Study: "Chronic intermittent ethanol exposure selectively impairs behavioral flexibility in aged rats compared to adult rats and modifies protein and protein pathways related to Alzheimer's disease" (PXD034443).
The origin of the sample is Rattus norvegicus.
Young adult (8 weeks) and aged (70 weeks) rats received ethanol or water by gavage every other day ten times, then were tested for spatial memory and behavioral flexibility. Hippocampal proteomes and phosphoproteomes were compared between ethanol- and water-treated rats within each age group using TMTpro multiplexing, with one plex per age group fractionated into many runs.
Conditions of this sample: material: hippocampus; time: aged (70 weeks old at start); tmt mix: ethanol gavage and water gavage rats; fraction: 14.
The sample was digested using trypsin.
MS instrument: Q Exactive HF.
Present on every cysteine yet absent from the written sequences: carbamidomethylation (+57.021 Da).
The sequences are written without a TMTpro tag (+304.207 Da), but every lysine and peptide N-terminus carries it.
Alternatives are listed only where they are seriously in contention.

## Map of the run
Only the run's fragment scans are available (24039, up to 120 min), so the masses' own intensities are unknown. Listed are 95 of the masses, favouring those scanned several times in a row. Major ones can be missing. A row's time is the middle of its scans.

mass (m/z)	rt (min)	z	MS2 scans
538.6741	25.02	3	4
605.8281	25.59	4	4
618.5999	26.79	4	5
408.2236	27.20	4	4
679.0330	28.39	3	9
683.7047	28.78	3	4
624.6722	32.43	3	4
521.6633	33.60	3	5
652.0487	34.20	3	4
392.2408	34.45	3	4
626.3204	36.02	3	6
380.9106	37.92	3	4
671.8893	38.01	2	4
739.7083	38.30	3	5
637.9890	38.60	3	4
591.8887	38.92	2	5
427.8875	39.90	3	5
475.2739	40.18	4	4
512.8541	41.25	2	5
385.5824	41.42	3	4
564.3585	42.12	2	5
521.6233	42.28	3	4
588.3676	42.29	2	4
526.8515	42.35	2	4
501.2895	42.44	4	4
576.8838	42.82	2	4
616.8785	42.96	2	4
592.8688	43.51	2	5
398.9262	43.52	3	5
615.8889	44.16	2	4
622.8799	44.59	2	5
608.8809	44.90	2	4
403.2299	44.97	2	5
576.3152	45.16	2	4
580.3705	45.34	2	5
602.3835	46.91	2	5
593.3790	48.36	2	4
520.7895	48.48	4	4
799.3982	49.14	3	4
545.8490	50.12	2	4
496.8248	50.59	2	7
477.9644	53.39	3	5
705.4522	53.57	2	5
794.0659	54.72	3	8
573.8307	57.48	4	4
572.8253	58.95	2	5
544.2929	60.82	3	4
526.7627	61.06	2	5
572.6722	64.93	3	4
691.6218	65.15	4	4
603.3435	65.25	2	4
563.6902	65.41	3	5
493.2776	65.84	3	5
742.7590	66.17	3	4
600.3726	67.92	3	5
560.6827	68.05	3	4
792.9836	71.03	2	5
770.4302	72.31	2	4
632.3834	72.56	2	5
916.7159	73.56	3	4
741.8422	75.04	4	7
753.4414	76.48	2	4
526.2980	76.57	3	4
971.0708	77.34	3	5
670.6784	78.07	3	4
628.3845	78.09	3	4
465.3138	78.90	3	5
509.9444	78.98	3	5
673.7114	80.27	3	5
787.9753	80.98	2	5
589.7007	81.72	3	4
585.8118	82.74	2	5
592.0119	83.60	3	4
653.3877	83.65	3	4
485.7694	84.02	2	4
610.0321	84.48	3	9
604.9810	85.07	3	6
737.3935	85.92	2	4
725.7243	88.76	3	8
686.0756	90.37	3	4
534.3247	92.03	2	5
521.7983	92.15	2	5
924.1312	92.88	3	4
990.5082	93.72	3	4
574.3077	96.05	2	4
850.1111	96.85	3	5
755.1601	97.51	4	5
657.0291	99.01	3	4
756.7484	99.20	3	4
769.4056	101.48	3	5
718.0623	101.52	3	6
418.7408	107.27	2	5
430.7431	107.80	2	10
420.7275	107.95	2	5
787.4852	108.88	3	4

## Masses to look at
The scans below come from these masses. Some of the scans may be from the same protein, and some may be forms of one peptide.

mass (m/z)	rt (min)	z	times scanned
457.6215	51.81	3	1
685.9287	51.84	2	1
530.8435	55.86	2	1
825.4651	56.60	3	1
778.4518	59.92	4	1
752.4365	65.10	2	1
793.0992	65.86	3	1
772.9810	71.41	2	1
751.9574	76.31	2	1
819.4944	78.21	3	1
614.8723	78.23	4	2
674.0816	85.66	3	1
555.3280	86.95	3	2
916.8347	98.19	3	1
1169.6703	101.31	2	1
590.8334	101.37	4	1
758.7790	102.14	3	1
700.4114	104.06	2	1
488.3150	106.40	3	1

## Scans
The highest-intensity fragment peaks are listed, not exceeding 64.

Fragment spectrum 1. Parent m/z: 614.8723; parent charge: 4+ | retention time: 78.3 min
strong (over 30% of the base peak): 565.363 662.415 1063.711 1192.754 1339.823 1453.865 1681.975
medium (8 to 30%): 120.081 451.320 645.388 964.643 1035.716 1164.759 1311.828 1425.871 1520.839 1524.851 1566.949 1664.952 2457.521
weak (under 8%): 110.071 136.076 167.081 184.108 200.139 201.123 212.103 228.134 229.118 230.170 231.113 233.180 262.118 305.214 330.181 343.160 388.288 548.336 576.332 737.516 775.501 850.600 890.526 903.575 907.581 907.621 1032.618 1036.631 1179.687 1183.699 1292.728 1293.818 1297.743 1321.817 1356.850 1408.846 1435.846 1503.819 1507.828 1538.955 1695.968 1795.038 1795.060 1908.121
Assignment: KLGGVEFNIDLPNK, probability 99%
Protein: Copper transport protein ATOX1 (Atox1, Q9WUC4)
Identified fragments:
ion	m/z
Imm-F	120.081
int. PN-CO	184.108
int. NI-CO	200.139
int. VE-CO	201.123
int. PN	212.103
int. NI	228.134
int. VE	229.118
int. FN	262.118
whole tag	305.214
int. NID	343.160
y1	451.320
y2-NH3	548.336
y2	565.363
y3-NH3	645.388
y3	662.415
b1	737.516
y4	775.501
b2	850.600
y5	890.526
b3	907.621
b4	964.643
a5	1035.716
b5	1063.711
a6	1164.759
b6	1192.754
a7	1311.828
b7-H2O	1321.817
b7	1339.823
a8	1425.871
b8-H2O	1435.846
b8	1453.865
a9	1538.955
b9	1566.949
b10-NH3	1664.952
b10	1681.975
b11	1795.060

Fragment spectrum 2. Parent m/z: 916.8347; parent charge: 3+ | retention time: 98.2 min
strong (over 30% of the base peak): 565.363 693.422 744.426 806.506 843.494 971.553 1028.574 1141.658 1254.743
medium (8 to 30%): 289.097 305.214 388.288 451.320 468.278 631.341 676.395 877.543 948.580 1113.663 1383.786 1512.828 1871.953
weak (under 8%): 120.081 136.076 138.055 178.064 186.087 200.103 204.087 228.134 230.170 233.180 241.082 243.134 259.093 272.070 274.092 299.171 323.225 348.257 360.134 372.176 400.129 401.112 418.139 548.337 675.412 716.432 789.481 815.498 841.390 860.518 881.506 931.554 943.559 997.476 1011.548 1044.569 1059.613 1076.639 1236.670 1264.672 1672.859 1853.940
Assignment: YYLVQGLLEECQAALQNK, probability 99%
Protein: BTB/POZ domain-containing adapter for CUL3-mediated RhoA degradation protein 3 (Kctd10, Q7TPL3)
Identified fragments:
ion	m/z
Imm-Y	136.076
int. QG	186.087
int. QA	200.103
int. VQ	228.134
int. EE-H2O	241.082
int. LE	243.134
int. EE	259.093
int. CQ	289.097
int. QGL	299.171
whole tag	305.214
int. CQA	360.134
int. LEE	372.176
int. ECQ-H2O	400.129
int. ECQ	418.139
y1	451.320
b1	468.278
y2-NH3	548.337
y2	565.363
b2	631.341
y3-H2O	675.412
y3-NH3	676.395
y3	693.422
a3	716.432
b3	744.426
y4-NH3	789.481
y4	806.506
a4	815.498
b4	843.494
y5-NH3	860.518
y5	877.543
y6-NH3	931.554
a5	943.559
y6	948.580
b5	971.553
b6-NH3	1011.548
b6	1028.574
y7-NH3	1059.613
y7	1076.639
a7	1113.663
b7	1141.658
y8	1236.670
b8	1254.743
b9	1383.786
b10	1512.828
b11	1672.859
b13-H2O	1853.940
b13	1871.953

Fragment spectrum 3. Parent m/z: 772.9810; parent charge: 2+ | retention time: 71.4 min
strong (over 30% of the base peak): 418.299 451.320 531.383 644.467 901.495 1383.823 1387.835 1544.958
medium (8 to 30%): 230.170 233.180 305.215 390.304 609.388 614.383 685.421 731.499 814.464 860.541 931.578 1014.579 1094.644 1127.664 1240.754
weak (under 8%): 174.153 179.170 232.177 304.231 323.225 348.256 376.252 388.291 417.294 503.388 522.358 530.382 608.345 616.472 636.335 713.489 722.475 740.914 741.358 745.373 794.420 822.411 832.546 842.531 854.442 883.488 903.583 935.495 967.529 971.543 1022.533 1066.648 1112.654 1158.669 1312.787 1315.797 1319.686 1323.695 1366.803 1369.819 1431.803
Assignment: ILISEAYK, probability 99%
Protein: AFG3 like matrix AAA peptidase subunit 2 (Afg3l2, F1LN92)
Identified fragments:
ion	m/z
whole tag	305.215
a1	390.304
b1	418.299
y1	451.320
a2	503.388
b2	531.383
y2	614.383
a3	616.472
b3	644.467
y3	685.421
b4-H2O	713.489
b4	731.499
y4	814.464
a5	832.546
b5-H2O	842.531
b5	860.541
y5-H2O	883.488
y5	901.495
a6	903.583
b6	931.578
y6	1014.579
a7	1066.648
b7	1094.644
y7	1127.664
p	1544.958

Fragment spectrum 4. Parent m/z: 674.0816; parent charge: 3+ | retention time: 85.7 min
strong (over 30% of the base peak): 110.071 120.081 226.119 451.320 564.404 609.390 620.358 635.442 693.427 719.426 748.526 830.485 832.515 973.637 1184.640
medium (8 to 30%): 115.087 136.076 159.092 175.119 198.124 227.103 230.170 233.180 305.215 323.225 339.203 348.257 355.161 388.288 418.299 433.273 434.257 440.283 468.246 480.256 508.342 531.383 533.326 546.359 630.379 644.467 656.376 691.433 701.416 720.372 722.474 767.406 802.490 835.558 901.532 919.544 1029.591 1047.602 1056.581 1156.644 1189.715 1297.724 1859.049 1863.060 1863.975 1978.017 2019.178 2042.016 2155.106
Assignment: LDSVISQPQLALK, probability 99%
Protein: Zinc finger, DBF-type containing 2 (Zdbf2, D4A582)
Identified fragments:
ion	m/z
whole tag	305.215
int. PQL	339.203
b1	418.299
y1	451.320
b2	533.326
y2	564.404
b3	620.358
y3	635.442
a4	691.433
b4-H2O	701.416
b4	719.426
y4	748.526
b5	832.515
b6-H2O	901.532
b6	919.544
y6	973.637
b7-H2O	1029.591
b7	1047.602
Another precursor seems to contribute: QLFHPEQLITGK (3+), giving y2 508.342, b2 546.359, y3 609.390, b3 693.427, y4 722.474, b4 830.485, y5 835.558, b6 1056.581, b7 1184.640, y8 1189.715, b8 1297.724

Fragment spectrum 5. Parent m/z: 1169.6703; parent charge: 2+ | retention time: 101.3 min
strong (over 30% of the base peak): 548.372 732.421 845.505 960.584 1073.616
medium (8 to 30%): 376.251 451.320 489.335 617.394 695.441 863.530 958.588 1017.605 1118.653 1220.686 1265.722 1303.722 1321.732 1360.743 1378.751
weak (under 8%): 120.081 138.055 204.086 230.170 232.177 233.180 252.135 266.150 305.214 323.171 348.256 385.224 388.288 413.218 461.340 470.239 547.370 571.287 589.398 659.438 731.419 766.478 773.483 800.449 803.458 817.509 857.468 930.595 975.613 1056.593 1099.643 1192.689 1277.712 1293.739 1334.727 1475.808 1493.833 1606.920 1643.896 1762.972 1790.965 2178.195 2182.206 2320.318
Assignment: ALQDILDFTGPPAFPK, probability 99%
Protein: MAP7 domain-containing protein 2 (Map7d2, D4A4L4)
Identified fragments:
ion	m/z
Imm-F	120.081
int. GPP	252.135
int. PPA	266.150
whole tag	305.214
int. GPPA	323.171
a1	348.256
b1	376.251
int. PPAF	413.218
y1	451.320
a2	461.340
b2	489.335
y2	548.372
a3	589.398
b3	617.394
y3	695.441
b4	732.421
y4	766.478
a5	817.509
b5	845.505
y5	863.530
a6	930.595
b6	958.588
y6	960.584
y7	1017.605
b7-NH3	1056.593
b7	1073.616
y8	1118.653
a8	1192.689
b8	1220.686
y9	1265.722
a9	1293.739
b9-H2O	1303.722
b9	1321.732
b10-H2O	1360.743
b10	1378.751
b11	1475.808
y11	1493.833
y12	1606.920
b13	1643.896
a14	1762.972
b14	1790.965

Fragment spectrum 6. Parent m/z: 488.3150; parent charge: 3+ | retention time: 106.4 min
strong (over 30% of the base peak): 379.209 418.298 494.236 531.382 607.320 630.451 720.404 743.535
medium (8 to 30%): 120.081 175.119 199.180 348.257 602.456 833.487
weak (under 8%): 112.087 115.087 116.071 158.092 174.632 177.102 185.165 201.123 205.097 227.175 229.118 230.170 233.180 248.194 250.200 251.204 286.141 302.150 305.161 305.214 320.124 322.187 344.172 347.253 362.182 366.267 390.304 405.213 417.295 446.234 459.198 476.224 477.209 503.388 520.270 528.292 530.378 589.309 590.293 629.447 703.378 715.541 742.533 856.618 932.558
Assignment: LLVLLLDGFR, probability 99%
Protein: Glycerophosphocholine cholinephosphodiesterase ENPP6 (Enpp6, B0BND0)
Identified fragments:
ion	m/z
Imm-R-NH3	112.087
Imm-F	120.081
y1-NH3	158.092
y1	175.119
int. GF-CO	177.102
int. LL-CO	199.180
int. LD-CO	201.123
int. GF	205.097
int. LL	227.175
int. LD	229.118
int. LDG	286.141
y2-NH3	305.161
whole tag	305.214
int. DGF	320.124
y2	322.187
y3-NH3	362.182
y3	379.209
a1	390.304
b1	418.298
y4-H2O	476.224
y4-NH3	477.209
y4	494.236
a2	503.388
b2	531.382
y5-H2O	589.309
y5-NH3	590.293
a3	602.456
y5	607.320
b3	630.451
y6-NH3	703.378
a4	715.541
y6	720.404
b4	743.535
y7	833.487
b5	856.618
y8	932.558

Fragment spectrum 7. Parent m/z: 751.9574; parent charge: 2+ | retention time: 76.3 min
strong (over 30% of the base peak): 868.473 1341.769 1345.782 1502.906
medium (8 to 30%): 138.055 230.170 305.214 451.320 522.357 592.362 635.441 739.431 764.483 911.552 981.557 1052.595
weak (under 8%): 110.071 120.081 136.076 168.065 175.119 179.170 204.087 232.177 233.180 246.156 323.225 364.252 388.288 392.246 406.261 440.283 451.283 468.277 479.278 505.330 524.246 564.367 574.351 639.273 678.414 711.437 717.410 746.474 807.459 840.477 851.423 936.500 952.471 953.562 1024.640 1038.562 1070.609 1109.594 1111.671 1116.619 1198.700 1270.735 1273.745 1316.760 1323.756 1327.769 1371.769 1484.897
Assignment: SSLFELAK, probability 99%
Protein: Sodium-coupled neutral amino acid symporter 1 (Slc38a1, Q9JM15)
Identified fragments:
ion	m/z
Imm-F	120.081
whole tag	305.214
a1	364.252
b1	392.246
a2	451.283
y1	451.320
b2	479.278
y2-NH3	505.330
y2	522.357
a3	564.367
b3-H2O	574.351
b3	592.362
y3	635.441
a4	711.437
b4	739.431
y4-H2O	746.474
y4	764.483
a5	840.477
b5	868.473
y5	911.552
a6	953.562
b6	981.557
y6	1024.640
b7	1052.595
y7	1111.671
p	1502.906

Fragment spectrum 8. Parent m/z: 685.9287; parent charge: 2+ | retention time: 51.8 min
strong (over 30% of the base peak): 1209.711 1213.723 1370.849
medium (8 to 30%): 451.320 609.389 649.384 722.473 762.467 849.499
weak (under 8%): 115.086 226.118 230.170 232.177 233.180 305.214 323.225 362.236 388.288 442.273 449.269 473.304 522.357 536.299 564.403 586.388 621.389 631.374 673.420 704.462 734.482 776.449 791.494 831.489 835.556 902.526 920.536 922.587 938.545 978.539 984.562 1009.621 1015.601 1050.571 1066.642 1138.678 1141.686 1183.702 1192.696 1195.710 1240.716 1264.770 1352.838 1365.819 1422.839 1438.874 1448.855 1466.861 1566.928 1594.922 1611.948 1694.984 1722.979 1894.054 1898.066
Assignment: GSSLLSAK, probability 99%
Protein: MAP7 domain-containing protein 2 (Map7d2, D4A4L4)
Identified fragments:
ion	m/z
whole tag	305.214
b1	362.236
b2	449.269
y1	451.320
y2	522.357
b3	536.299
y3	609.389
a4	621.389
b4-H2O	631.374
b4	649.384
y4-H2O	704.462
y4	722.473
b5	762.467
b6-H2O	831.489
y5	835.556
b6	849.499
b7-H2O	902.526
b7	920.536
y6	922.587
y7	1009.621
p	1370.849

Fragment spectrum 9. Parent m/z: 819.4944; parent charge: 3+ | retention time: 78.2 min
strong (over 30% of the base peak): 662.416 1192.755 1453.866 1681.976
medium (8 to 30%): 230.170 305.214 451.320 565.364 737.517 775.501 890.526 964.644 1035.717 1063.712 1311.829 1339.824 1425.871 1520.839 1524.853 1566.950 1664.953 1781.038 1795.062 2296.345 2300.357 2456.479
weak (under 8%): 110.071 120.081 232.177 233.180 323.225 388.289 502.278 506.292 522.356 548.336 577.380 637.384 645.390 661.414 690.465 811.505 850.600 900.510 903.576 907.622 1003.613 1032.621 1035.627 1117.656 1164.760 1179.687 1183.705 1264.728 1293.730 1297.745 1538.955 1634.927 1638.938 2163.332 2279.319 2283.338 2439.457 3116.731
Same neutral mass as scan 1, in a different charge state and at about the same time. Recurring here: scan 1's b9, b10, b11, y1, y2, y3, y4 and y5.
Assignment: KLGGVEFNIDLPNK, probability 99%
Protein: Copper transport protein ATOX1 (Atox1, Q9WUC4)
Identified fragments:
ion	m/z
Imm-F	120.081
whole tag	305.214
y1	451.320
y2-NH3	548.336
y2	565.364
y3-NH3	645.390
b7-H2O²⁺	661.414
y3	662.416
b1	737.517
y4	775.501
b2	850.600
y5	890.526
b3	907.622
b4	964.644
y6	1003.613
a5	1035.717
b5	1063.712
y7	1117.656
a6	1164.760
b6	1192.755
y8	1264.728
a7	1311.829
b7	1339.824
a8	1425.871
b8	1453.866
a9	1538.955
b9	1566.950
b10-NH3	1664.953
b10	1681.976
b11	1795.062
p	2456.479

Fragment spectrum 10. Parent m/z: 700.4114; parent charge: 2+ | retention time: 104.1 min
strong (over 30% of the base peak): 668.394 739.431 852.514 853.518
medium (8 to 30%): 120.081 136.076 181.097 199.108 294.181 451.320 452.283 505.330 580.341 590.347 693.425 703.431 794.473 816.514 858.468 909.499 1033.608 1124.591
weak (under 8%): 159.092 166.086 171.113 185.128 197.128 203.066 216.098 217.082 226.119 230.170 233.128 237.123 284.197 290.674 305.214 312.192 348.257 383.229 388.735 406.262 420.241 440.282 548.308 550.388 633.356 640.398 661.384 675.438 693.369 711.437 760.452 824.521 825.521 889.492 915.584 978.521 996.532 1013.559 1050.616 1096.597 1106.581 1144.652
Assignment: TVYALPTIAF, probability 99%
Protein: Sodium-coupled neutral amino acid symporter 1 (Slc38a1, Q9JM15)
Identified fragments:
ion	m/z
Imm-F	120.081
Imm-Y	136.076
y1	166.086
int. PT-CO	171.113
int. PT-H2O	181.097
int. AL	185.128
int. PT	199.108
y2	237.123
int. LPT-H2O	294.181
whole tag	305.214
int. LPT	312.192
int. ALPT	383.229
b1	406.262
b2	505.330
y5	548.308
a3	640.398
b3	668.394
a4	711.437
b4	739.431
a5	824.521
b5	852.514
b7	1050.616

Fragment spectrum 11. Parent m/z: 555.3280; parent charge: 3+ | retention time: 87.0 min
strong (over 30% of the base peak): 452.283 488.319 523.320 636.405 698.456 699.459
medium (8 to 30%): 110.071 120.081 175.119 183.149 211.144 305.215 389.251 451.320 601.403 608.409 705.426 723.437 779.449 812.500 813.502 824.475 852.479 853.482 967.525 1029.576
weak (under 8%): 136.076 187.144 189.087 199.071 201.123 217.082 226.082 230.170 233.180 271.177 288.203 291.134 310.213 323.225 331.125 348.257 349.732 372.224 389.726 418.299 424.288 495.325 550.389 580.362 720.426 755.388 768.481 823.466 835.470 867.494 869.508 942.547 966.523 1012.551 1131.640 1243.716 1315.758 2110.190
Assignment: FAISENPLVTLR, probability 99%
Protein: ADAM metallopeptidase domain 22 (Adam22, A0A8I5Y6E8)
Identified fragments:
ion	m/z
Imm-F	120.081
y1	175.119
int. PL-CO	183.149
int. SE-CO	189.087
int. SE-H2O	199.071
int. IS	201.123
int. PL	211.144
int. SE	217.082
y2-NH3	271.177
y2	288.203
whole tag	305.215
int. PLV	310.213
int. SEN	331.125
y6²⁺	349.732
y3-NH3	372.224
y3	389.251
a1	424.288
b1	452.283
y4	488.319
a2	495.325
b2	523.320
y5	601.403
a3	608.409
b3	636.405
y6	698.456
b4-H2O	705.426
b4	723.437
y7	812.500
b5	852.479
b6	966.523

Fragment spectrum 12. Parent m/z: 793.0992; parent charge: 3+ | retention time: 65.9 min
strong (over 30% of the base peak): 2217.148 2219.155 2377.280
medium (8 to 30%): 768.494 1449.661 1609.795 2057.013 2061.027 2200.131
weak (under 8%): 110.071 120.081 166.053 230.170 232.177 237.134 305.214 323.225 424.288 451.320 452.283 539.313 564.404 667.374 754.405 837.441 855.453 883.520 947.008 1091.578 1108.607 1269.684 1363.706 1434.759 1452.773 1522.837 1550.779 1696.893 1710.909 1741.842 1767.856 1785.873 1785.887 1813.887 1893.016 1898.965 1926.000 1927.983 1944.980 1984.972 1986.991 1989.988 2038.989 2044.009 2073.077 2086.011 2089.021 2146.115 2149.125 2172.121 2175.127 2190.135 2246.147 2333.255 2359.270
Assignment: FSQSTPRPTGMDGFLK, probability 99%
Protein: MAP7 domain-containing protein 2 (Map7d2, D4A4L4)
Identified fragments:
ion	m/z
Imm-F	120.081
whole tag	305.214
a1	424.288
y1	451.320
b1	452.283
b2	539.313
y2	564.404
b3	667.374
b4	754.405
y4	768.494
b5-H2O	837.441
b5	855.453
y5	883.520
b7-NH3	1091.578
b7	1108.607
y9	1269.684
y11	1522.837
b12	1609.795
y13	1710.909
a14	1785.887
b14	1813.887
y15	1926.000
p	2377.280

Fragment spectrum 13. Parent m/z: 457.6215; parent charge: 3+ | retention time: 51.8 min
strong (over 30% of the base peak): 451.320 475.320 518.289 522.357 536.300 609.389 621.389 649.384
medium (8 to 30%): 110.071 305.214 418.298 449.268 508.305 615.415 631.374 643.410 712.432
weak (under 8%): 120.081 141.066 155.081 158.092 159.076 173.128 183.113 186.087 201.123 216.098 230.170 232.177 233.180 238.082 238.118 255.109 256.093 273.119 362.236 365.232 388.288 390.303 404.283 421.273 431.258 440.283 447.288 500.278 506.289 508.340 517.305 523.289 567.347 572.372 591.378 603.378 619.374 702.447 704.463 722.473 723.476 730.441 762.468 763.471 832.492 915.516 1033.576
The same neutral mass as scan 8, at another charge and at about the same time. Shared peaks include scan 8's b2, b3, b4, b5, y1, y2, y3 and y4.
Assignment: GSSLLSAK, probability 99%
Protein: MAP7 domain-containing protein 2 (Map7d2, D4A4L4)
Identified fragments:
ion	m/z
int. SA-H2O	141.066
int. SA	159.076
int. SL-CO	173.128
int. SL-H2O	183.113
int. SL	201.123
whole tag	305.214
b1	362.236
a2	421.273
b2-H2O	431.258
b2	449.268
y1	451.320
a3	508.305
b3-H2O	518.289
y2	522.357
b3	536.300
y3-H2O	591.378
y3	609.389
a4	621.389
b4-H2O	631.374
b4	649.384
y4-H2O	704.463
y4	722.473
b5	762.468

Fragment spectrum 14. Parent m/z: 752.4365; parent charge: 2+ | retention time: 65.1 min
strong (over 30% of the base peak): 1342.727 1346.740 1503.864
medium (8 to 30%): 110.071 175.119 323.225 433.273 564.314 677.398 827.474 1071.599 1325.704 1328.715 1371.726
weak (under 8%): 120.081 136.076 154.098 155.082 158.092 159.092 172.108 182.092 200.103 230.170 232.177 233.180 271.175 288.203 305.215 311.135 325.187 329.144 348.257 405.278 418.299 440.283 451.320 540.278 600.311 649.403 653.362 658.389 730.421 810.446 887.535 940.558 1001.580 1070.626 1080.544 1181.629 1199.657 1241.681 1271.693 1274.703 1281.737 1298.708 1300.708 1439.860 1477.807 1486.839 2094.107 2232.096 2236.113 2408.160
Assignment: QMLPLNTNIR, probability 99%
Protein: Exportin-1 (Xpo1, Q80U96)
Identified fragments:
ion	m/z
y1-NH3	158.092
y1	175.119
y2-NH3	271.175
y2	288.203
whole tag	305.215
int. PLN	325.187
a1	405.278
b1	433.273
int. PLNTN	540.278
b2	564.314
y5-NH3	600.311
a3	649.403
int. PLNTNI	653.362
b3	677.398
y6	730.421
y7-NH3	810.446
y7	827.474
b5	887.535
y8	940.558
b6	1001.580
y9	1071.599
p	1503.864

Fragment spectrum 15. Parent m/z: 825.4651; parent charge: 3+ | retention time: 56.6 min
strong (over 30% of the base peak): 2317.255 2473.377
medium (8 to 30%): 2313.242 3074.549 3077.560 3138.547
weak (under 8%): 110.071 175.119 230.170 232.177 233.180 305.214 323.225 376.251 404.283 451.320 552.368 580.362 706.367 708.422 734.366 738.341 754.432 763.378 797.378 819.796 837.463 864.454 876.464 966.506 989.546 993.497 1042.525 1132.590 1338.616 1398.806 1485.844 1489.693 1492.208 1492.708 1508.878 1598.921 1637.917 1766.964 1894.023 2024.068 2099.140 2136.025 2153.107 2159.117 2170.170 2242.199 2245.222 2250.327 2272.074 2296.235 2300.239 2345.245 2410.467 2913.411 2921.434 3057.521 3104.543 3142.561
Assignment: AEEELLSKEEQEK, probability 90%
Protein: MAP7 domain-containing protein 2 (Map7d2, D4A4L4)
Identified fragments:
ion	m/z
whole tag	305.214
b1	376.251
y1	451.320
y2	580.362
y3	708.422
b4	763.378
p-NH3³⁺	819.796
y4	837.463
b5	876.464
y5	966.506
b6	989.546
y6	1398.806
y7	1485.844
b8	1508.878
y8	1598.921
b9	1637.917
b10	1766.964
b12	2024.068
y12	2099.140

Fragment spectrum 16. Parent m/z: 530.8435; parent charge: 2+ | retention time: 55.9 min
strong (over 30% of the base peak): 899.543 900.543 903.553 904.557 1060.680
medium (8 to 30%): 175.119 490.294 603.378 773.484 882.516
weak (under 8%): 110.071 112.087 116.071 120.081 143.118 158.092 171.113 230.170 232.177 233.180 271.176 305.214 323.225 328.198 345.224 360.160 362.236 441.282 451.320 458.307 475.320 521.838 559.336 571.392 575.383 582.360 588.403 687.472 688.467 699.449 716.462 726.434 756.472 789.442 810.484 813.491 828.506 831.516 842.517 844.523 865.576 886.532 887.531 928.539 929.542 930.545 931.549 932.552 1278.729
Assignment: GQLLGLR, probability 90%; or GQILGIR, probability 5%
I/L variants: identical fragment masses.
Protein: C-Jun-amino-terminal kinase-interacting protein 3 (Mapk8ip3, E9PSK7)
Identified fragments, taking the likeliest candidate:
ion	m/z
Imm-R-NH3	112.087
y1-NH3	158.092
y1	175.119
y2-NH3	271.176
whole tag	305.214
y3-NH3	328.198
y3	345.224
b1	362.236
y4-NH3	441.282
y4	458.307
b2	490.294
p-H2O²⁺	521.838
y5	571.392
a3	575.383
b3	603.378
a4	688.467
y6	699.449
b4	716.462
b5	773.484
p	1060.680

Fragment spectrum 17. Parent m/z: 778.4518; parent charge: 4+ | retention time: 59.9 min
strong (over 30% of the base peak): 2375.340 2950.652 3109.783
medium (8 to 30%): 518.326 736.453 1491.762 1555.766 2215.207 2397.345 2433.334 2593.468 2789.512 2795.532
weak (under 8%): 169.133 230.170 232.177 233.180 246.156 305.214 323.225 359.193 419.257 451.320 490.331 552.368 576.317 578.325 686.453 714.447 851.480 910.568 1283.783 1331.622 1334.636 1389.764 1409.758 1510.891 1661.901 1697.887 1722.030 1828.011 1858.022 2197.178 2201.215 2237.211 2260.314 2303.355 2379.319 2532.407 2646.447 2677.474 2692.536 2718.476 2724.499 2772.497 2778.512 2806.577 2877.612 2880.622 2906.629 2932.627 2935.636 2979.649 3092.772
Assignment: NVPVPVYCRPLVEKDPSTK, probability 99%
Protein: C-Jun-amino-terminal kinase-interacting protein 3 (Mapk8ip3, E9PSK7)
Identified fragments:
ion	m/z
whole tag	305.214
b1	419.257
y1	451.320
a2	490.331
b2	518.326
y2	552.368
a4	686.453
b4	714.447
y4	736.453
y5	851.480
b6	910.568
y6	1283.783
b9	1389.764
y10	1722.030
b13	1828.011
y13	2201.215
b14	2260.314
b15	2375.340
y15-H2O	2379.319
y15	2397.345
y17	2593.468
y18	2692.536

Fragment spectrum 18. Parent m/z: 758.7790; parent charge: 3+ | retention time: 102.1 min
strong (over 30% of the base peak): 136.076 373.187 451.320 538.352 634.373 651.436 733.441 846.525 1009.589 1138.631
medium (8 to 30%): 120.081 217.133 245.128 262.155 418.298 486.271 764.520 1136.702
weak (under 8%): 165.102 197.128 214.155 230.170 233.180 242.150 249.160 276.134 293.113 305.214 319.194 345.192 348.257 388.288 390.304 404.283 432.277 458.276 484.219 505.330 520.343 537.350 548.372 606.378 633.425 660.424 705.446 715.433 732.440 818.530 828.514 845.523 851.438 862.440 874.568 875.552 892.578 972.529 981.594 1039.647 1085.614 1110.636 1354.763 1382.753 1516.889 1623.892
Assignment: LSEVIYEPFQLLSK, probability 99%
Protein: Testis expressed 2 (Tex2, G3V9L1)
Identified fragments:
ion	m/z
Imm-F	120.081
Imm-Y	136.076
int. QL-CO	214.155
int. PF-CO	217.133
int. QL	242.150
int. PF	245.128
int. FQ	276.134
int. YE	293.113
whole tag	305.214
int. PFQ	373.187
a1	390.304
b1	418.298
y1	451.320
int. PFQL	486.271
b2	505.330
y2-H2O	520.343
y2	538.352
a3	606.378
y3-H2O	633.425
b3	634.373
y3	651.436
a4	705.446
b4-H2O	715.433
b4	733.441
y4	764.520
a5	818.530
b5-H2O	828.514
b5	846.525
y5-H2O	874.568
y5-NH3	875.552
y5	892.578
a6	981.594
b6	1009.589
y6	1039.647
a7	1110.636
y7	1136.702
b7	1138.631
a9	1354.763
b9	1382.753
b11	1623.892

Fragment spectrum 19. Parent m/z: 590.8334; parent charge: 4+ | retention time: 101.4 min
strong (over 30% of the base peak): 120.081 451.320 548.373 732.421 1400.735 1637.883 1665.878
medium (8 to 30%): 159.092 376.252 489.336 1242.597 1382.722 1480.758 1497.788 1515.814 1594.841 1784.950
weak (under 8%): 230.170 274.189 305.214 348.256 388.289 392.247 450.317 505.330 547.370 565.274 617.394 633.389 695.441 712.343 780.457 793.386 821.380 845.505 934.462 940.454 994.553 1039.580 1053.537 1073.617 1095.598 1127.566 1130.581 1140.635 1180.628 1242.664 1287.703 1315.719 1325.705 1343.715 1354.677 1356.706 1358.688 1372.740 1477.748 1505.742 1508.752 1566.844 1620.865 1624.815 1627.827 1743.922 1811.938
Compared with scan 5, this peptide measures about 21.98 Da heavier. Shared peaks include scan 5's b1, b2, b3, b4, b5, y1, y2 and y3. Shifted by that mass: that scan's b7 to 1095.598, b8 to 1242.664, b9 to 1343.715, b10 to 1400.735, b11 to 1497.788.
Assignment: ALQDILDFTGPPAFPK plus a sodium ion in place of a proton (+21.982 Da), site not determined, probability 90%
Protein: MAP7 domain-containing protein 2 (Map7d2, D4A4L4)
Identified fragments:
ion	m/z
Imm-F	120.081
whole tag	305.214
a1	348.256
b1	376.252
y1	451.320
b2	489.336
y2	548.373
b3	617.394
y3	695.441
b4	732.421
b5	845.505
b7	1095.598
b8	1242.664
a9	1315.719
b9-H2O	1325.705
b9	1343.715
a10	1372.740
b10-H2O	1382.722
b10	1400.735
b11-NH3	1480.758
b11	1497.788
y11	1515.814
a12	1566.844
b12	1594.841
a13	1637.883
b13	1665.878
y13	1743.922

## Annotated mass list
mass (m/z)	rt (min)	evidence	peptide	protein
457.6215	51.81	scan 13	GSSLLSAK	Map7d2
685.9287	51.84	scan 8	GSSLLSAK	Map7d2
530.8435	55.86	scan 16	GQLLGLR	Mapk8ip3
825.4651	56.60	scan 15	AEEELLSKEEQEK	Map7d2
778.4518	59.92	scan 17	NVPVPVYCRPLVEKDPSTK	Mapk8ip3
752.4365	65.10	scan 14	QMLPLNTNIR	Xpo1
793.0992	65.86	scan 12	FSQSTPRPTGMDGFLK	Map7d2
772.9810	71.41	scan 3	ILISEAYK	Afg3l2
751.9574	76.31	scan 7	SSLFELAK	Slc38a1
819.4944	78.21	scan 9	KLGGVEFNIDLPNK	Atox1
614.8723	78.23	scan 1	KLGGVEFNIDLPNK	Atox1
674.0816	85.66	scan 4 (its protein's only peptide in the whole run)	LDSVISQPQLALK	Zdbf2 (rests on one peptide)
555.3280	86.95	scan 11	FAISENPLVTLR	Adam22
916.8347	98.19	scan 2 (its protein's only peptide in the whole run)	YYLVQGLLEECQAALQNK	Kctd10 (rests on one peptide)
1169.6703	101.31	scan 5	ALQDILDFTGPPAFPK	Map7d2
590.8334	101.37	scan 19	ALQDILDFTGPPAFPK, carrying a sodium ion in place of a proton (+21.982 Da) at an undetermined site	Map7d2
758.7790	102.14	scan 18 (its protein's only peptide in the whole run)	LSEVIYEPFQLLSK	Tex2 (rests on one peptide)
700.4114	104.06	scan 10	TVYALPTIAF	Slc38a1
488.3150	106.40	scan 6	LLVLLLDGFR	Enpp6

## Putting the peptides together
- Scans 5, 8, 12, 13, 15 and 19: 4 peptides of MAP7 domain-containing protein 2 (Map7d2, D4A4L4). These scans cover residues 23-30, 39-54, 506-518 and 716-731 of its 763 residues.
- Scans 7 and 10: 2 peptides of Sodium-coupled neutral amino acid symporter 1 (Slc38a1, Q9JM15). These scans cover residues 273-282 and 375-382 of its 485 residues.
- Scans 16 and 17: 2 peptides of C-Jun-amino-terminal kinase-interacting protein 3 (Mapk8ip3, E9PSK7). These scans cover residues 674-692 and 1166-1172 of its 1322 residues.